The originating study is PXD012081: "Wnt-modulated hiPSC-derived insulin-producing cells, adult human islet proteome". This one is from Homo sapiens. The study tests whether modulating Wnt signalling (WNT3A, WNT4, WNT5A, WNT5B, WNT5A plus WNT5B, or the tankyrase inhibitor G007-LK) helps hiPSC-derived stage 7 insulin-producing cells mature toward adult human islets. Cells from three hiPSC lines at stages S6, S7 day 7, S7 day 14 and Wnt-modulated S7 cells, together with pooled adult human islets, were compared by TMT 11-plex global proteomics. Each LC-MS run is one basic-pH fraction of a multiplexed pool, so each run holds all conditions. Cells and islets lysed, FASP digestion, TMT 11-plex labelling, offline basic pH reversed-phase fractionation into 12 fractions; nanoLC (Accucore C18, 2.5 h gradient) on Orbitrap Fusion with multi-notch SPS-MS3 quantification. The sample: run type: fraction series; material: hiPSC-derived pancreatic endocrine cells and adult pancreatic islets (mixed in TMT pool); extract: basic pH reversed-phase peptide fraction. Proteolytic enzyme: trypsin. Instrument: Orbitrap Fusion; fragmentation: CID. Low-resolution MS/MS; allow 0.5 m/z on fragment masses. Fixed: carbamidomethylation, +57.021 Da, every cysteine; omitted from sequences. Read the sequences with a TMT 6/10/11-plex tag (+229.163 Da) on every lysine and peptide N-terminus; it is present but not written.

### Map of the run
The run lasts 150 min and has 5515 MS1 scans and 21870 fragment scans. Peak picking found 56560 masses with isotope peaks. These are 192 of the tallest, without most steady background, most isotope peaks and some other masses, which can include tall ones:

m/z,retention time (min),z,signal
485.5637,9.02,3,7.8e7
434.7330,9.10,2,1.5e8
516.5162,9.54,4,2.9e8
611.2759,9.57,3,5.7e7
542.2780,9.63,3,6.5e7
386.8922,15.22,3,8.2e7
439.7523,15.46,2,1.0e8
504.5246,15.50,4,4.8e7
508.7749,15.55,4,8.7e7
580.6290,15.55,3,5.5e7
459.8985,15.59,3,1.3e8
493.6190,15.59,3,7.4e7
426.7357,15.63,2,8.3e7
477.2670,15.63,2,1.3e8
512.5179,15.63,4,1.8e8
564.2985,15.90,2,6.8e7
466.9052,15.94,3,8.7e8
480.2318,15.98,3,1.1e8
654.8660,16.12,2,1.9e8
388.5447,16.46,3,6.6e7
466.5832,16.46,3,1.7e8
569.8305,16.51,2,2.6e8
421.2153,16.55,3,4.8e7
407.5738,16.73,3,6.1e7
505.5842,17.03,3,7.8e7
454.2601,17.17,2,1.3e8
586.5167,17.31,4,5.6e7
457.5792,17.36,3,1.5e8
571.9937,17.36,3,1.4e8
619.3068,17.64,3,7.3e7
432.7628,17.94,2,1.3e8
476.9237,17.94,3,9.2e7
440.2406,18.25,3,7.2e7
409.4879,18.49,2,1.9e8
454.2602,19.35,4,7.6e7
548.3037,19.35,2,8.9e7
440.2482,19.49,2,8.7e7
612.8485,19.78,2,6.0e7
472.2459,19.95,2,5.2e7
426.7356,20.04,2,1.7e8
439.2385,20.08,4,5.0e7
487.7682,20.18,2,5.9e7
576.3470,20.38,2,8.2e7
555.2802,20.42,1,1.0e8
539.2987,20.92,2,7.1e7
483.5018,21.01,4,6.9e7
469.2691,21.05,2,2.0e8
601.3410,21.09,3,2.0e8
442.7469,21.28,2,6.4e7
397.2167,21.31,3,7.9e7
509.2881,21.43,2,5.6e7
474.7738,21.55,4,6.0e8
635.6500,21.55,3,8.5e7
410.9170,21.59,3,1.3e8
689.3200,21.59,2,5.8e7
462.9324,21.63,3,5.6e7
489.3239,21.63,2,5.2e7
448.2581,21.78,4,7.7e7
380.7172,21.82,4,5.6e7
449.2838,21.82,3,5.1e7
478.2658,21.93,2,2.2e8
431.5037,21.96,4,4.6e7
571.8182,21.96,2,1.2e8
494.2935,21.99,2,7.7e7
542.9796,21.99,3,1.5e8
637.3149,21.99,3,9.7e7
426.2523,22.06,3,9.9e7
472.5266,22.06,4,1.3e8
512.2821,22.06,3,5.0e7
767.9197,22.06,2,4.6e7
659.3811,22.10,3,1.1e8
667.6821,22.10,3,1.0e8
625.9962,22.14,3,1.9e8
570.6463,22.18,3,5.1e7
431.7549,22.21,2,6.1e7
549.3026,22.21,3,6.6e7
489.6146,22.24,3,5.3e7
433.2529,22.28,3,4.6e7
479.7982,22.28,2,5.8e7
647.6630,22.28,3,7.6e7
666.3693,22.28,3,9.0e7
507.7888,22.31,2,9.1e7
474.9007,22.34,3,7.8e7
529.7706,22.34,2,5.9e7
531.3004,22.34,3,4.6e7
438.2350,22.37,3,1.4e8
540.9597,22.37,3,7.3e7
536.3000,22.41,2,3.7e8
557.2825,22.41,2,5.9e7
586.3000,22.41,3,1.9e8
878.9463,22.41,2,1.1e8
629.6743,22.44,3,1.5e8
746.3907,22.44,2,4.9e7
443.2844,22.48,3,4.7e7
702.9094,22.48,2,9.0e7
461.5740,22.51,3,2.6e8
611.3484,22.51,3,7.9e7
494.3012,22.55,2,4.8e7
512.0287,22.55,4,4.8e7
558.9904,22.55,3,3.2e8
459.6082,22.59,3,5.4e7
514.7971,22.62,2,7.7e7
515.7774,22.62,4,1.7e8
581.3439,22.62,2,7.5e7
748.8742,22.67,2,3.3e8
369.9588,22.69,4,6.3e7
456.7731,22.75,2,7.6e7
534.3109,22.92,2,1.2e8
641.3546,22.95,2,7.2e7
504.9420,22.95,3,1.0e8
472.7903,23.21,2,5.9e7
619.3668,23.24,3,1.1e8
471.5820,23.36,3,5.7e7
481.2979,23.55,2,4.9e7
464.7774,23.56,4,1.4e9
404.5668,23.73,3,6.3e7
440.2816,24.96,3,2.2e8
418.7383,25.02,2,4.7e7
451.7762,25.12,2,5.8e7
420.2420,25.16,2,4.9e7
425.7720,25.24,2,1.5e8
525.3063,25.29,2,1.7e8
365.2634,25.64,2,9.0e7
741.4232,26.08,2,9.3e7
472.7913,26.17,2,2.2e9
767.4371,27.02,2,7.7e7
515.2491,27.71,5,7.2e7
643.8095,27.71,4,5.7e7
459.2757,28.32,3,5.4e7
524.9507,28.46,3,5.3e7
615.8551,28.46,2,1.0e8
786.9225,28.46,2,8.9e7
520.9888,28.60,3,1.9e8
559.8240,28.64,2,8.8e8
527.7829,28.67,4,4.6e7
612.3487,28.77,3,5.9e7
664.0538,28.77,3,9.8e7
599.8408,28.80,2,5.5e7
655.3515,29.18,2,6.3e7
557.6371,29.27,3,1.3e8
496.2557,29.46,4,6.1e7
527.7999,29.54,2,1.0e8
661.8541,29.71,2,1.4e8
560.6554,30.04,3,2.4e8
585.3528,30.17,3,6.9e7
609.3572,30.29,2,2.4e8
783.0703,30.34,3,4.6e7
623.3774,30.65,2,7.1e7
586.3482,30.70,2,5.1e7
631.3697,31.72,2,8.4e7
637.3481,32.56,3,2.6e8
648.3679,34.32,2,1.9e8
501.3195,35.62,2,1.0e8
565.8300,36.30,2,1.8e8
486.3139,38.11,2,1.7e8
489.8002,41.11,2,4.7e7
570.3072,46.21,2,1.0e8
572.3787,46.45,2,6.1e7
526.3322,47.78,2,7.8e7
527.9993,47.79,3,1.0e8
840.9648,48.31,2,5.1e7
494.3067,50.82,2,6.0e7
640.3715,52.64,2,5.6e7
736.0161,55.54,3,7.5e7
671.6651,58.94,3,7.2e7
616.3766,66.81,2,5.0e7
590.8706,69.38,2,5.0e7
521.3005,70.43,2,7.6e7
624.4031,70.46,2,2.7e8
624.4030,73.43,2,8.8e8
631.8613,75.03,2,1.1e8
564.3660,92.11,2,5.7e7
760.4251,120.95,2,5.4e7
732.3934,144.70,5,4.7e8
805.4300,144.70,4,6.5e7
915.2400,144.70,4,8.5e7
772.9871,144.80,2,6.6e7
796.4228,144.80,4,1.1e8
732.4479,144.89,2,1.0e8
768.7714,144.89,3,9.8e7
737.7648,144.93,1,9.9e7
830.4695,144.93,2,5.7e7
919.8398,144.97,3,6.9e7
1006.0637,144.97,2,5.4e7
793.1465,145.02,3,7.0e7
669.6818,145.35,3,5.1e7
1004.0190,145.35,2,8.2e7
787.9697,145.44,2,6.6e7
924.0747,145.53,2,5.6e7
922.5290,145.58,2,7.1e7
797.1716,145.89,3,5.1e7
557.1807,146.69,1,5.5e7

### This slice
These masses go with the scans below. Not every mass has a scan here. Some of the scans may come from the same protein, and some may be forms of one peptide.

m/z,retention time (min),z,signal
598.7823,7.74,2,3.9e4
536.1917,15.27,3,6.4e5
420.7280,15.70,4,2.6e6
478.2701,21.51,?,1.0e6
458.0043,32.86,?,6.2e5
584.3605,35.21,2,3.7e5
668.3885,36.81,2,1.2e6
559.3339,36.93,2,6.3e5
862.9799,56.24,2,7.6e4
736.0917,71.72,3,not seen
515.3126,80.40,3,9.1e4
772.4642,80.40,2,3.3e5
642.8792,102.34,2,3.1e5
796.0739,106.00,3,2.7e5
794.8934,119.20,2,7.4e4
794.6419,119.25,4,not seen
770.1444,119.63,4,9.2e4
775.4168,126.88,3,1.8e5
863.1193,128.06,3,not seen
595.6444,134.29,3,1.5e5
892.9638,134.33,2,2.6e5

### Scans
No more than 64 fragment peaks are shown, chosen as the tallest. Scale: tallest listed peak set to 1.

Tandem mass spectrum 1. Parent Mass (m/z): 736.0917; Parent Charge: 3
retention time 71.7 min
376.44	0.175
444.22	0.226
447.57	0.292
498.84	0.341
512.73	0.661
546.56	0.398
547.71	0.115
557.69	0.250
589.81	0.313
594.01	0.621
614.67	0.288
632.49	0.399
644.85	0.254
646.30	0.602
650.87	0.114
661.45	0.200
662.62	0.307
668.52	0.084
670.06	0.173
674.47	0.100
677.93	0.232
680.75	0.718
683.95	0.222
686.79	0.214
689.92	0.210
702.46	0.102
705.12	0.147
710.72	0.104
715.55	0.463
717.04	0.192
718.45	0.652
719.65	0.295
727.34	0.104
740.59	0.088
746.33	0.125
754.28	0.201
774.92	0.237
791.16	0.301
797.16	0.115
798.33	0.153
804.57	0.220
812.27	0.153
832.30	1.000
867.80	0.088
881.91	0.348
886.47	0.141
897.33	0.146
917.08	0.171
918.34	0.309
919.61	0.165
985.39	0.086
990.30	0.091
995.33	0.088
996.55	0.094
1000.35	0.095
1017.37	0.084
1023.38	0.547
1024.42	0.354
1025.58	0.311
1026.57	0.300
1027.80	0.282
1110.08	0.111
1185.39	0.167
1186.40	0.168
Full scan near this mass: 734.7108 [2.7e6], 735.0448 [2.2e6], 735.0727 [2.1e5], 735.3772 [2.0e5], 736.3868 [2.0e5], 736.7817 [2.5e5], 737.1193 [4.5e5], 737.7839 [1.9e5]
Peak annotations: none
Leading candidate: none found

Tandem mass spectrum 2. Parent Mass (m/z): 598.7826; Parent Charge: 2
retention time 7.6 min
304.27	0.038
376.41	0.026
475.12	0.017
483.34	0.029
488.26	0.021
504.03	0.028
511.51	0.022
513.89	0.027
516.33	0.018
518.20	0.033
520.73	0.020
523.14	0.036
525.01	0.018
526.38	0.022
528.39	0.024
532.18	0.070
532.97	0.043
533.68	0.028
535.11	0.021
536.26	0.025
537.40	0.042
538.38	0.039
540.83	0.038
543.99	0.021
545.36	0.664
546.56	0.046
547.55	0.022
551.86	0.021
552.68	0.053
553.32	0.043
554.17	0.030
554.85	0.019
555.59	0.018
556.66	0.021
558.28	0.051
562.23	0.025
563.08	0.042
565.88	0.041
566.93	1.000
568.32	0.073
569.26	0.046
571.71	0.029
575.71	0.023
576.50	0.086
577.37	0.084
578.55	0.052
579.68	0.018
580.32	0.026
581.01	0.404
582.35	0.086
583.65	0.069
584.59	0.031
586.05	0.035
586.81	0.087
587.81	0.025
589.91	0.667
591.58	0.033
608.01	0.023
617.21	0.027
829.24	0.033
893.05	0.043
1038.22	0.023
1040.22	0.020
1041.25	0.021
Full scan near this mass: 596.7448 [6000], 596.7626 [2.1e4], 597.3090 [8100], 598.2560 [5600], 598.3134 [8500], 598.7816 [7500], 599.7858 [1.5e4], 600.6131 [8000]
Peak annotations: none
Leading candidate: unidentified

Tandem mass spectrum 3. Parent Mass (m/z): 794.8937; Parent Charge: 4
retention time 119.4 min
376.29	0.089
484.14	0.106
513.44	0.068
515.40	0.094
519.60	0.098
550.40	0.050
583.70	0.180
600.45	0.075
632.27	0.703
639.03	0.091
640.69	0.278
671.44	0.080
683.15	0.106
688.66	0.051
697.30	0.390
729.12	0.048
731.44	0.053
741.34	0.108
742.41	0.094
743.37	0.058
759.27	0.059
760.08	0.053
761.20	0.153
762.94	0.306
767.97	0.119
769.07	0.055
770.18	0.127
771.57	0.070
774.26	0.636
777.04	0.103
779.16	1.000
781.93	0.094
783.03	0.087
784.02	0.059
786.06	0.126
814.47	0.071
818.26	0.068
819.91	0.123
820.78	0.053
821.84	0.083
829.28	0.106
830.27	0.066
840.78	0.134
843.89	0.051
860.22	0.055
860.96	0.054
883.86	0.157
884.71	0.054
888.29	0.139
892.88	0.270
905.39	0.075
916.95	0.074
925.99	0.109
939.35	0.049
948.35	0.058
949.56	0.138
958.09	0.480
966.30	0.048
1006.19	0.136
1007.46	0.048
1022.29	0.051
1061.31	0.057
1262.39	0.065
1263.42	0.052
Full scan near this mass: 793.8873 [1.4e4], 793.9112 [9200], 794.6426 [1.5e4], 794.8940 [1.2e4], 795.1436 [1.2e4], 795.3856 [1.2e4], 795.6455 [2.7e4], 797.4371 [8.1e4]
Peak annotations:
m/z 376.29: y1
m/z 484.14: b6 2+
m/z 515.40: b3
m/z 519.60: b7 2+
m/z 583.70: b8 2+ or y8 2+
m/z 600.45: y3
m/z 632.27: y9 2+
m/z 640.69: b9 2+
m/z 671.44: y4
m/z 697.30: b10 2+
m/z 819.91: b12 2+
m/z 829.28: b5
m/z 830.27: b5 iso1
m/z 892.88: y13 2+
m/z 905.39: y6
m/z 966.30: b6
m/z 1006.19: y15 2+ or b15 2+
Leading candidate: IGDWQHAQNIMDQM[Oxidation]PPYYAASHK at M+1
Probability: 0.80
Other candidates: IGDWQHAQNIM[Oxidation]DQMPPYYAASHK at M+1 (prob. 0.05); IGDWQHAQNIMDQMP[Oxidation]PYYAASHK at M+1 (prob. 0.05)
The peaks do not settle the modification site.
Source protein: THO complex subunit 2 (THOC2, Q8NI27)

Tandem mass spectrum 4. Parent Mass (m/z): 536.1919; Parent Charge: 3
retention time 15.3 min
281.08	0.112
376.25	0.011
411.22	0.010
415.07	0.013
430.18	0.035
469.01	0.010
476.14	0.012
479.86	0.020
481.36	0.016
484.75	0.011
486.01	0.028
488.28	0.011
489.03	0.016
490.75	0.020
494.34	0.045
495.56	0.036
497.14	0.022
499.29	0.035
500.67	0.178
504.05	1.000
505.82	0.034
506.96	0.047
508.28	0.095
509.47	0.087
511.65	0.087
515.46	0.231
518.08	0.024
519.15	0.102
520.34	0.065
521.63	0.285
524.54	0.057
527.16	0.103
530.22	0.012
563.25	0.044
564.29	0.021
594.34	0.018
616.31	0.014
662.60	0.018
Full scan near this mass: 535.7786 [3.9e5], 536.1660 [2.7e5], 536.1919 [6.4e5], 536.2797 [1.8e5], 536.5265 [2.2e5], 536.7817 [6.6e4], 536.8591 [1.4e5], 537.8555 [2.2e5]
Peak annotations: none
Leading candidate: unassigned

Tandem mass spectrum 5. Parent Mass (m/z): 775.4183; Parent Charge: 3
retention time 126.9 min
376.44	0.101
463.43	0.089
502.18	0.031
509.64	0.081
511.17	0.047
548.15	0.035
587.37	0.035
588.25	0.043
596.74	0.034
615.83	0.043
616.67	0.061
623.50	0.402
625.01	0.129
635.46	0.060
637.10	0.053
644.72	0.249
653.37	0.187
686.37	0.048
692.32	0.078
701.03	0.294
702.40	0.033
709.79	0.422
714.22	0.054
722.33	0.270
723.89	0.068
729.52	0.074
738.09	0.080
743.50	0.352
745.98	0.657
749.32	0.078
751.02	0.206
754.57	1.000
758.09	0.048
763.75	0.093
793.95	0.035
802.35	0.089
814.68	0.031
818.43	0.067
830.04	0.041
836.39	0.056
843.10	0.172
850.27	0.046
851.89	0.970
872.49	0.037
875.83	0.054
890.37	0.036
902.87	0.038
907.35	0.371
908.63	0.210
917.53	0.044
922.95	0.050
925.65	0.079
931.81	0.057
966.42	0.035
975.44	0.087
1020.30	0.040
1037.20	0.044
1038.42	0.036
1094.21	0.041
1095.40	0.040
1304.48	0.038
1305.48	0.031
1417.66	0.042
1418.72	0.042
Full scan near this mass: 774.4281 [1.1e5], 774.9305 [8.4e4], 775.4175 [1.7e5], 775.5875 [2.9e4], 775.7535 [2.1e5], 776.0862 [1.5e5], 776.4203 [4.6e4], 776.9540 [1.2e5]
Peak annotations:
m/z 376.44: y1
m/z 463.43: y2
m/z 615.83: y9 2+
m/z 623.50: y3
m/z 644.72: y10 2+
m/z 709.79: b12 2+
m/z 722.33: y4
m/z 738.09: b13 2+
m/z 749.32: b5
m/z 802.35: b14 2+
m/z 818.43: b6-H2O
m/z 836.39: b6
m/z 851.89: b15 2+
m/z 907.35: y6
m/z 975.44: b17 2+
m/z 1417.66: b12
m/z 1418.72: b12 iso1
Leading candidate: VFDGTSSNGPLLGQVCSK
Probability: 0.99
Source protein: CUB and zona pellucida-like domain-containing protein 1 (CUZD1, Q86UP6)

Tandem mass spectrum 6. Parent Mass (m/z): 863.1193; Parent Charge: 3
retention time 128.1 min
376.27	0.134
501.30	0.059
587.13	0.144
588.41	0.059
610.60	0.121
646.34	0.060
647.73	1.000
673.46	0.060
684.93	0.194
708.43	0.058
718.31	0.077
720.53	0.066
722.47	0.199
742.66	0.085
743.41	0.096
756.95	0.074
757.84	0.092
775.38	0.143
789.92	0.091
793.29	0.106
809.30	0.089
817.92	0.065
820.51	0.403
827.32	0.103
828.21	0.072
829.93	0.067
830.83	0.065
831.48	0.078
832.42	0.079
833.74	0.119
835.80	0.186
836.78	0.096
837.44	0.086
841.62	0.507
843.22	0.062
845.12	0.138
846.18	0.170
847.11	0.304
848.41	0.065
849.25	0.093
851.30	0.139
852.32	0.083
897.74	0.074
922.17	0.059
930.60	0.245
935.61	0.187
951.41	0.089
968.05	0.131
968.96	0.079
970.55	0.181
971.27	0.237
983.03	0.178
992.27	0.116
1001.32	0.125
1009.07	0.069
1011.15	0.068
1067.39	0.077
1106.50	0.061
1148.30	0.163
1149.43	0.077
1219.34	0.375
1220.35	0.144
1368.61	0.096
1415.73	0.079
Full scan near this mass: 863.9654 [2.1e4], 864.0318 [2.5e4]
Peak annotations:
m/z 376.27: y1
m/z 610.60: b11 2+
m/z 684.93: y11 2+
m/z 708.43: b13 2+
m/z 718.31: y5
m/z 720.53: y12 2+
m/z 775.38: y6
m/z 789.92: b14 2+
m/z 820.51: y14-H2O 2+
m/z 833.74: b15 2+
m/z 930.60: b8
m/z 935.61: b17 2+
m/z 971.27: b18 2+
m/z 1001.32: b9
m/z 1106.50: b21 2+
m/z 1219.34: b11
m/z 1220.35: b11 iso1
m/z 1368.61: y11
m/z 1415.73: b13
Leading candidate: VGSTDAGIAFAPVYSM[Oxidation]GAPSSK
Probability: 0.99
Source protein: Probable JmjC domain-containing histone demethylation protein 2C (JMJD1C, Q15652)

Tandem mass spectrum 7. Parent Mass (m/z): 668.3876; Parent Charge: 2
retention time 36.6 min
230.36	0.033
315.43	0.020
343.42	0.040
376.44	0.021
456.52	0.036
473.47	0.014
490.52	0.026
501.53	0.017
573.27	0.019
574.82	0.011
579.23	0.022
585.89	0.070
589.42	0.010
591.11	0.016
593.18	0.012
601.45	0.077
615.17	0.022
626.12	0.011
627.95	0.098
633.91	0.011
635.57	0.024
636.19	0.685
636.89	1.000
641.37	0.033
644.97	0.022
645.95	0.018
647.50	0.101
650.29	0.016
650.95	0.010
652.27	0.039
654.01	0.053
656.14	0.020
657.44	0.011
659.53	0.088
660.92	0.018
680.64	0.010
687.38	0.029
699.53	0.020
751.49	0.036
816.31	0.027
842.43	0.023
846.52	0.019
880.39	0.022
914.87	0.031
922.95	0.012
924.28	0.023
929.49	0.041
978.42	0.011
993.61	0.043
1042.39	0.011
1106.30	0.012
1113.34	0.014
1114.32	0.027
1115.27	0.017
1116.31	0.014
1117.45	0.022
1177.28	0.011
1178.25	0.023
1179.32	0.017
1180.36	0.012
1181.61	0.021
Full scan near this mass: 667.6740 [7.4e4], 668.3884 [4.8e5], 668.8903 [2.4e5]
Peak annotations:
m/z 315.43: a1
m/z 343.42: b1
m/z 376.44: y1
m/z 456.52: b2
m/z 490.52: y2
m/z 659.53: precursor-H2O 2+
m/z 699.53: b4
m/z 751.49: y4
m/z 993.61: y6
Leading candidate: LLENM[Oxidation]NK
Probability: 0.95
Source protein: Biogenesis of lysosome-related organelles complex 1 subunit 2 (BLOC1S2, Q6QNY1)

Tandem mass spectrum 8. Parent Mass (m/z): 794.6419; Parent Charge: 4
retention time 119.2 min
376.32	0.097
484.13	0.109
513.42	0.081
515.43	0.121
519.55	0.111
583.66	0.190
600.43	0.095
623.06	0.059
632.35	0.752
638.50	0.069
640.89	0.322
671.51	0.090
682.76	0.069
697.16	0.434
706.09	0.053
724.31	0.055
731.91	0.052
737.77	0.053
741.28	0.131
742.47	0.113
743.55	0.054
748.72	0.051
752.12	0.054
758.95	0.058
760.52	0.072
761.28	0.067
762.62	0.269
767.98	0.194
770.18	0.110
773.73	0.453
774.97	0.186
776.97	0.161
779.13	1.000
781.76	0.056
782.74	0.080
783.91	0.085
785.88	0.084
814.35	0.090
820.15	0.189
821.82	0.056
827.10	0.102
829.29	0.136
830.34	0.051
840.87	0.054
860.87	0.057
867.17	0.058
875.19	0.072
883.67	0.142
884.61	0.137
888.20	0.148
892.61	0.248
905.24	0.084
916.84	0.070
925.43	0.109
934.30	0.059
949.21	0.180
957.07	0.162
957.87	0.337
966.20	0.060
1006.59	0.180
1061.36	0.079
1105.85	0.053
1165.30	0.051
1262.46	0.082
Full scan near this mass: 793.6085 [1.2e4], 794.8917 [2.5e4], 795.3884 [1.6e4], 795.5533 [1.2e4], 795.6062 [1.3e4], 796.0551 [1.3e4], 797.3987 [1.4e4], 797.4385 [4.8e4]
Peak annotations:
m/z 376.32: y1
m/z 484.13: b6 2+
m/z 513.42: y2
m/z 515.43: b3
m/z 519.55: b7 2+
m/z 583.66: b8 2+ or y8 2+
m/z 600.43: y3
m/z 671.51: y4
m/z 697.16: b10 2+
m/z 760.52: y11-H2O 2+
m/z 762.62: b11 2+
m/z 820.15: b12 2+
m/z 827.10: y12 2+
m/z 829.29: b5
m/z 830.34: b5 iso1
m/z 883.67: y13-H2O 2+ or b13 2+
m/z 892.61: y13 2+
m/z 949.21: y14 2+
m/z 957.87: b14 2+
m/z 1105.85: y17 2+
m/z 1262.46: y9 or b9-NH3
Leading candidate: IGDWQHAQNIMDQM[Oxidation]PPYYAASHK
Probability: 0.95
Source protein: THO complex subunit 2 (THOC2, Q8NI27)

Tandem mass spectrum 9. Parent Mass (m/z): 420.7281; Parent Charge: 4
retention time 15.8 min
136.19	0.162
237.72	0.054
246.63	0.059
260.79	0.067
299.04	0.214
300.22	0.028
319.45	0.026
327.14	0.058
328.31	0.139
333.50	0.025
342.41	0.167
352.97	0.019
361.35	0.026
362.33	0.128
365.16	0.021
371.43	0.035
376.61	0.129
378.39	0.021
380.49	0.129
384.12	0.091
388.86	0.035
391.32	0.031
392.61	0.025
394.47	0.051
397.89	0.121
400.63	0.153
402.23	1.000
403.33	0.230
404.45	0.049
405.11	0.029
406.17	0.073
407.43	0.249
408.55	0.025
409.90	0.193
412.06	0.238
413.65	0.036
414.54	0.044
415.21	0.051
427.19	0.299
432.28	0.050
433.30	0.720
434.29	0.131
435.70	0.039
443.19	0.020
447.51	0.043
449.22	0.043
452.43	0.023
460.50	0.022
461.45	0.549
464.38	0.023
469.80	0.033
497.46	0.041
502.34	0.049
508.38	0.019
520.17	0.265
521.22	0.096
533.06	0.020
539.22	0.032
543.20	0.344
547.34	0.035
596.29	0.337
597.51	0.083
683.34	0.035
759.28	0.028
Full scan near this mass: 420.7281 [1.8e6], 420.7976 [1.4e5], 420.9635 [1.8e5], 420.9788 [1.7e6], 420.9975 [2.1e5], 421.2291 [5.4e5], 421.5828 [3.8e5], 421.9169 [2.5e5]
Peak annotations:
m/z 136.19: imm. Y
m/z 362.33: b7 3+
m/z 380.49: y4 2+
m/z 402.23: b2
m/z 403.33: b2 iso1
m/z 427.19: y8 3+
m/z 433.30: y2
m/z 434.29: y2 iso1
m/z 461.45: b6 2+
m/z 497.46: y6 2+
m/z 543.20: b7 2+
m/z 596.29: y3
m/z 759.28: y4
Leading candidate: GDERPHYYGK
Probability: 0.99
Source protein: Choline transporter-like protein 2 (SLC44A2, Q8IWA5)

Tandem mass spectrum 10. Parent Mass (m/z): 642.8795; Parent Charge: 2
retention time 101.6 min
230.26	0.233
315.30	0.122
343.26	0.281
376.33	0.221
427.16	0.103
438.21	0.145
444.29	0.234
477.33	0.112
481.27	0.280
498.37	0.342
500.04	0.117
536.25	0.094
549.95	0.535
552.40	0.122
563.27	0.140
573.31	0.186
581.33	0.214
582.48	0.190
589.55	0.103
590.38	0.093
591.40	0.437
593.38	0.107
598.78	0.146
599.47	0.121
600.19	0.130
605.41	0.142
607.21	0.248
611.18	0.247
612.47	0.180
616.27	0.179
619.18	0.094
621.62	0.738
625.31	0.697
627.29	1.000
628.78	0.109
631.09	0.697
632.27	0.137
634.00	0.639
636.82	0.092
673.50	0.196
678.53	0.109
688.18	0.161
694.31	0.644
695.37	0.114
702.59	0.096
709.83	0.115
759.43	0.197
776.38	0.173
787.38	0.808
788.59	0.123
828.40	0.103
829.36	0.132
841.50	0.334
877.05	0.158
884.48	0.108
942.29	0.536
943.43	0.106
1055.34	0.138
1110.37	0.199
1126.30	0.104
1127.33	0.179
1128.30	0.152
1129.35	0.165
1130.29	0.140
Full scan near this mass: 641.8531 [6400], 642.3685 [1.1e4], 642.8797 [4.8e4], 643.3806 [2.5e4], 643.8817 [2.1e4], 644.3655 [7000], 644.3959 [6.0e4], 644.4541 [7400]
Peak annotations:
m/z 315.30: a1
m/z 343.26: b1
m/z 444.29: b2
m/z 481.27: y4-NH3
m/z 498.37: y4
m/z 563.27: a3
m/z 573.31: b3-H2O
m/z 591.40: b3
m/z 634.00: precursor-H2O 2+
m/z 694.31: y6
m/z 695.37: y6 iso1
m/z 787.38: b5
m/z 841.50: y7
m/z 884.48: b6
m/z 942.29: y8
m/z 943.43: y8 iso1
Leading candidate: LTFPVPPER
Probability: 0.99
Source protein: Membrane-associated phosphatidylinositol transfer protein 1 (PITPNM1, O00562)

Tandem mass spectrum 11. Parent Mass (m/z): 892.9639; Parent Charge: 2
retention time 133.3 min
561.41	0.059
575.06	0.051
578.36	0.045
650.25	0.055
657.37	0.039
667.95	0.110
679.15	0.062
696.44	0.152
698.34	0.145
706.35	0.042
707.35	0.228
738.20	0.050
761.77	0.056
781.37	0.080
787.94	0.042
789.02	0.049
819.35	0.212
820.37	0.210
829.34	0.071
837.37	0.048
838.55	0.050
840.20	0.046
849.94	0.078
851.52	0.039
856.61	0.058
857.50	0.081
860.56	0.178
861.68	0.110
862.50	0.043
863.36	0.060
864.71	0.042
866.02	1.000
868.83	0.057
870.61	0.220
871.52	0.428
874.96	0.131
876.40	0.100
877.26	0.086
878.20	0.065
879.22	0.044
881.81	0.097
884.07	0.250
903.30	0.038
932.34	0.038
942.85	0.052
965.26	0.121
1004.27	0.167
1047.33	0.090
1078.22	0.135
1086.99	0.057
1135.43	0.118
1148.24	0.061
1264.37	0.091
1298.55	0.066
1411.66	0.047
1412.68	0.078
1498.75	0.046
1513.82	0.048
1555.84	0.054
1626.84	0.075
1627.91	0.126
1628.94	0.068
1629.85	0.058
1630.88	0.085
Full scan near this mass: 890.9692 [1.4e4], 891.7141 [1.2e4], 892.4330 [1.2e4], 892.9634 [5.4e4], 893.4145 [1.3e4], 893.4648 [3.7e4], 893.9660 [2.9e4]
Peak annotations:
m/z 650.25: y5
m/z 679.15: a5
m/z 706.35: y12 2+
m/z 707.35: b5
m/z 863.36: a7
m/z 884.07: precursor-H2O 2+
m/z 965.26: y8
m/z 1004.27: b8
m/z 1078.22: y9
m/z 1135.43: b9
m/z 1264.37: y11
m/z 1298.55: b10
m/z 1411.66: y12
m/z 1412.68: b11
Leading candidate: GSFGELALMYNTPR
Probability: 0.99
Source protein: cAMP-dependent protein kinase type II-beta regulatory subunit (PRKAR2B, P31323) (or a close relative)

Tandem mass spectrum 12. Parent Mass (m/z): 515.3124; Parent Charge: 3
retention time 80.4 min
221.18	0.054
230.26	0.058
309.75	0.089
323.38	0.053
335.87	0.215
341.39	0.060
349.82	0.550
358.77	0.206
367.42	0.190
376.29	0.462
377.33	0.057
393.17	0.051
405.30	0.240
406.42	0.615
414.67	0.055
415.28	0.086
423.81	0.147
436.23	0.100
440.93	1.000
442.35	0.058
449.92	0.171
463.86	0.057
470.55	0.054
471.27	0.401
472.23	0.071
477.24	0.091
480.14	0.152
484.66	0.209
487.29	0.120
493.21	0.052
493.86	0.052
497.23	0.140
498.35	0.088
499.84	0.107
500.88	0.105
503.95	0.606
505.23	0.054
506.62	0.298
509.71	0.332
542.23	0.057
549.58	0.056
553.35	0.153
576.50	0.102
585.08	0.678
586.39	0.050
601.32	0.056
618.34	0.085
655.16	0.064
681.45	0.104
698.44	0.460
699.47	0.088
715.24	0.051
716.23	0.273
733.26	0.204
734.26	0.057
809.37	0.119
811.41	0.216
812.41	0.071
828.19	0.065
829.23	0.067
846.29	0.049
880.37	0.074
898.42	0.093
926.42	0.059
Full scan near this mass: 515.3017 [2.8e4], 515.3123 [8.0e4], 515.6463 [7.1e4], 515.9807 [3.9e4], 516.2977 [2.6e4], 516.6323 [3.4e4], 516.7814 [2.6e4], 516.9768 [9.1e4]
Peak annotations:
m/z 309.75: y3 2+
m/z 349.82: b4 2+
m/z 367.42: y4 2+
m/z 376.29: y1
m/z 377.33: y1 iso1
m/z 406.42: b5 2+
m/z 423.81: y5 2+
m/z 463.86: b6 2+
m/z 471.27: b2
m/z 472.23: b2 iso1
m/z 480.14: y6 2+
m/z 487.29: y2-NH3
m/z 503.95: y2
m/z 585.08: b8 2+ or b3
m/z 618.34: y3
m/z 698.44: b4
m/z 699.47: b4 iso1
m/z 733.26: y4
m/z 734.26: y4 iso1
m/z 811.41: b5
m/z 812.41: b5 iso1
m/z 846.29: y5
m/z 926.42: b6
Leading candidate: LQNIIDNQK
Probability: 0.99
Source protein: Kinetochore protein NDC80 homolog (NDC80, O14777)

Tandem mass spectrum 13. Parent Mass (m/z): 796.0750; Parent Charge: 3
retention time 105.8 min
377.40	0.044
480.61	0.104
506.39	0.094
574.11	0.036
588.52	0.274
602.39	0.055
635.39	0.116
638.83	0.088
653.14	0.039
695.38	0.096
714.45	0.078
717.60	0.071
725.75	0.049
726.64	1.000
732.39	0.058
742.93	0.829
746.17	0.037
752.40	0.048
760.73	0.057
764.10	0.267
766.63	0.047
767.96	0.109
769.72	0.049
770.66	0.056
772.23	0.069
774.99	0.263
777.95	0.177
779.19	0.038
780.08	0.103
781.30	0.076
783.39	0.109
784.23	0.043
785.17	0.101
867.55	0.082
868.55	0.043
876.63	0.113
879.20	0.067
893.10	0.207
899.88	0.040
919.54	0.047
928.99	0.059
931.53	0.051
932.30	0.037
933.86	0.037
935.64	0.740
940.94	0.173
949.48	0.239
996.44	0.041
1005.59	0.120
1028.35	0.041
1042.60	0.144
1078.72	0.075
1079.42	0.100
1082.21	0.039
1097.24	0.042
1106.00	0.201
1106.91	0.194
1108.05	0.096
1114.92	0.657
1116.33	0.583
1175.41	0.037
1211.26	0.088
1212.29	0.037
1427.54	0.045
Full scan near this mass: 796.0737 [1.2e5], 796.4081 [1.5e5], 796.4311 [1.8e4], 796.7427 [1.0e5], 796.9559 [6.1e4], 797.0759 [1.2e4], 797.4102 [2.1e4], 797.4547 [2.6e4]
Peak annotations:
m/z 377.40: b1
m/z 480.61: y5 2+
m/z 506.39: b2
m/z 588.52: y7 2+
m/z 602.39: y4
m/z 635.39: b3
m/z 653.14: y8 2+
m/z 714.45: b10 2+
m/z 726.64: y9 2+
m/z 774.99: y10-H2O 2+
m/z 867.55: y12-H2O 2+
m/z 876.63: y12 2+
m/z 893.10: b11 2+
m/z 935.64: b6
m/z 949.48: b12 2+
m/z 1005.59: y14 2+
m/z 1042.60: b13 2+
m/z 1427.54: b10
Leading candidate: FEEQGDFESEKLWQR
Probability: 0.99
Source protein: Oxysterol-binding protein-related protein 8 (OSBPL8, Q9BZF1)

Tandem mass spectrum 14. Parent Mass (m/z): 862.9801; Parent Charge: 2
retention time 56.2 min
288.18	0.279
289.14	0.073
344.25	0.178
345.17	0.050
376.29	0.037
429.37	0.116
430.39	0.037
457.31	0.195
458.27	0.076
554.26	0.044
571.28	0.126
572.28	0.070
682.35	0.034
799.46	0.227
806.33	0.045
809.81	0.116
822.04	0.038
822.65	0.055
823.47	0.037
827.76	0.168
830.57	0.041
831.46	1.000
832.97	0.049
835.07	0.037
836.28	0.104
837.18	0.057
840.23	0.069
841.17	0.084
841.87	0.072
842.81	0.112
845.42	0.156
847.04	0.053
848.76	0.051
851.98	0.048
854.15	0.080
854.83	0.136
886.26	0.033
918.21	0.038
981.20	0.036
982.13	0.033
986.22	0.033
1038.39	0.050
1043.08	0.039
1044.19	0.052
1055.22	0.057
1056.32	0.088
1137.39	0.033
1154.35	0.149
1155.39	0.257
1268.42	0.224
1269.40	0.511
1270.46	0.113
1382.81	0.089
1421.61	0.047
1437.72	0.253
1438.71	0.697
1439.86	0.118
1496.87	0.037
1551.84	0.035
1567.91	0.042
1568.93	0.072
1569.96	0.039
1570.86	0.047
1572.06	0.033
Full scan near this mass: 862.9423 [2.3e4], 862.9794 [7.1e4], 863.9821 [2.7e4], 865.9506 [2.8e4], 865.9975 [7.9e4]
Peak annotations:
m/z 288.18: y2
m/z 344.25: b1
m/z 429.37: a2
m/z 457.31: b2
m/z 458.27: b2 iso1
m/z 571.28: y5
m/z 682.35: b4
m/z 854.15: precursor-H2O 2+
m/z 854.83: precursor-NH3 2+
m/z 1038.39: b8-NH3
m/z 1154.35: b9 or y11-NH3
m/z 1268.42: y12
m/z 1437.72: b12
Leading candidate: NLPQGTSQVPADLR
Probability: 0.99
Source protein: Guanylate cyclase soluble subunit alpha-2 (GUCY1A2, P33402)

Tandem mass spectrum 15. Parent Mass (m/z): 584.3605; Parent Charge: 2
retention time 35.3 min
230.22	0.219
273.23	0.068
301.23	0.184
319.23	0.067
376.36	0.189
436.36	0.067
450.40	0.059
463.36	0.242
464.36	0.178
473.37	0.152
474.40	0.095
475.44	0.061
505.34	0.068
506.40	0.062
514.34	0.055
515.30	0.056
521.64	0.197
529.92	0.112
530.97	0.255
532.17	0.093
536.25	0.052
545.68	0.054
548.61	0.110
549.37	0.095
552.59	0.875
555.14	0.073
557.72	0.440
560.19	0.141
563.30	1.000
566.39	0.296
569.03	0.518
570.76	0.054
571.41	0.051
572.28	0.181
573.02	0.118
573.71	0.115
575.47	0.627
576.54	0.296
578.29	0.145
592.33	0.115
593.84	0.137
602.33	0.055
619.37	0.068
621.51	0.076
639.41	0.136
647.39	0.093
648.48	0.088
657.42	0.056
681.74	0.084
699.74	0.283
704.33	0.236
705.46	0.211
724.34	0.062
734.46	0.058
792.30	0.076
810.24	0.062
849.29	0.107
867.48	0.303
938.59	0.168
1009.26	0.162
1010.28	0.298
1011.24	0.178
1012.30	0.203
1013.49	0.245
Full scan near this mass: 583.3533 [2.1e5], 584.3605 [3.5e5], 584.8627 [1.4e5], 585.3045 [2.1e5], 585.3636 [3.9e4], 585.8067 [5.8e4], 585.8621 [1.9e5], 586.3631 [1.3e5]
Peak annotations:
m/z 273.23: a1
m/z 301.23: b1
m/z 376.36: y1
m/z 436.36: a2
m/z 463.36: y2
m/z 464.36: b2
m/z 575.47: precursor-H2O 2+
m/z 592.33: b4
m/z 647.39: y4
m/z 867.48: y6
Leading candidate: AYGALSK
Probability: 0.99
Source protein: Zinc finger protein 668 (ZNF668, Q96K58)

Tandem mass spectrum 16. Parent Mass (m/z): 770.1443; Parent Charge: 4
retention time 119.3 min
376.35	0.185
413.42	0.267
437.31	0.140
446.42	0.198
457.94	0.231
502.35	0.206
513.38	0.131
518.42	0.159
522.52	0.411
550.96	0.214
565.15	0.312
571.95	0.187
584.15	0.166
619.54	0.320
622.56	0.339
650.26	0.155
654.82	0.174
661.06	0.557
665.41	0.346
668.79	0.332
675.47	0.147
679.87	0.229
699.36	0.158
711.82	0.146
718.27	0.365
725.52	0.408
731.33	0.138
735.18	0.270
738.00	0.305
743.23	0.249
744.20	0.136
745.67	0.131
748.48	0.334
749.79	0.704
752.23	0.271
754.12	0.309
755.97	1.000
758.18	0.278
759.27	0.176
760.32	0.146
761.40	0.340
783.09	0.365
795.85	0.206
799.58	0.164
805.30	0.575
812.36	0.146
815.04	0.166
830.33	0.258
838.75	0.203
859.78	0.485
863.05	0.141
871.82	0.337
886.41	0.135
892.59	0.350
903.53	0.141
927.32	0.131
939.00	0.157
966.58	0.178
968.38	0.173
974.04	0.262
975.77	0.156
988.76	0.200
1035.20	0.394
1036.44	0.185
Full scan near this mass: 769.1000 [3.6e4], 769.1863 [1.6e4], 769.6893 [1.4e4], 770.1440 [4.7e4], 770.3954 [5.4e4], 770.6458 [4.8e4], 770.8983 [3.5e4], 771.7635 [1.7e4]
Peak annotations:
m/z 457.94: b4 2+
m/z 502.35: y4
m/z 550.96: b6 2+
m/z 565.15: b11 3+
m/z 619.54: b7 2+
m/z 622.56: b13 3+
m/z 661.06: b14 3+
m/z 665.41: y5
m/z 718.27: b16 3+
m/z 725.52: b9 2+
m/z 783.09: b10 2+
m/z 799.58: b3
m/z 805.30: b18 3+
m/z 812.36: y6
m/z 815.04: y14 2+
m/z 859.78: b19 3+
m/z 871.82: y15 2+
m/z 892.59: b20 3+
Leading candidate: LVKDGEHVIDQGDDGDNFYVIDR
Probability: 0.99
Source protein: cAMP-dependent protein kinase type II-beta regulatory subunit (PRKAR2B, P31323)

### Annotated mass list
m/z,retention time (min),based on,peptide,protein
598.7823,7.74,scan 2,unknown,-
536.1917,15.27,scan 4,unknown,-
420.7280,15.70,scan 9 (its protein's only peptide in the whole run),GDERPHYYGK,SLC44A2 (rests on one peptide)
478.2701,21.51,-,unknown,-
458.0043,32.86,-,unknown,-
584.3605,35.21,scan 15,AYGALSK,ZNF668
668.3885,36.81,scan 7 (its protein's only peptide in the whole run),LLENM[Oxidation]NK,BLOC1S2 (rests on one peptide)
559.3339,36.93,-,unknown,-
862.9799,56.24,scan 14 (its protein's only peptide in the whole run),NLPQGTSQVPADLR,GUCY1A2 (rests on one peptide)
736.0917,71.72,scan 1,unknown,-
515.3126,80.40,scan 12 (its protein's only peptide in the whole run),LQNIIDNQK,NDC80 (rests on one peptide)
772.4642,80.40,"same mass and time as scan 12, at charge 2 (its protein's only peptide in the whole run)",LQNIIDNQK,NDC80 (rests on one peptide)
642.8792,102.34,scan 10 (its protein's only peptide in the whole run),LTFPVPPER,PITPNM1 (rests on one peptide)
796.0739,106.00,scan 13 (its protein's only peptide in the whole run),FEEQGDFESEKLWQR,OSBPL8 (rests on one peptide)
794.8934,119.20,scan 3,IGDWQHAQNIMDQM[Oxidation]PPYYAASHK at M+1 (site uncertain),THOC2
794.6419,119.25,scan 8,IGDWQHAQNIMDQM[Oxidation]PPYYAASHK,THOC2
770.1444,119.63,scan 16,LVKDGEHVIDQGDDGDNFYVIDR,PRKAR2B
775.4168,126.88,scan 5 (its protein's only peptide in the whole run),VFDGTSSNGPLLGQVCSK,CUZD1 (rests on one peptide)
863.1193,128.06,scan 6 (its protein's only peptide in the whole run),VGSTDAGIAFAPVYSM[Oxidation]GAPSSK,JMJD1C (rests on one peptide)
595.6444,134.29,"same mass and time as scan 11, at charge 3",GSFGELALMYNTPR,PRKAR2B (or a close relative)
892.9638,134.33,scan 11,GSFGELALMYNTPR,PRKAR2B (or a close relative)

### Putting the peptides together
- Scans 11 and 16: 2 peptides of cAMP-dependent protein kinase type II-beta regulatory subunit (PRKAR2B, P31323). These scans cover residues 174-196 and 219-232 of its 418 residues. 1 of the peptides could also come from a close relative.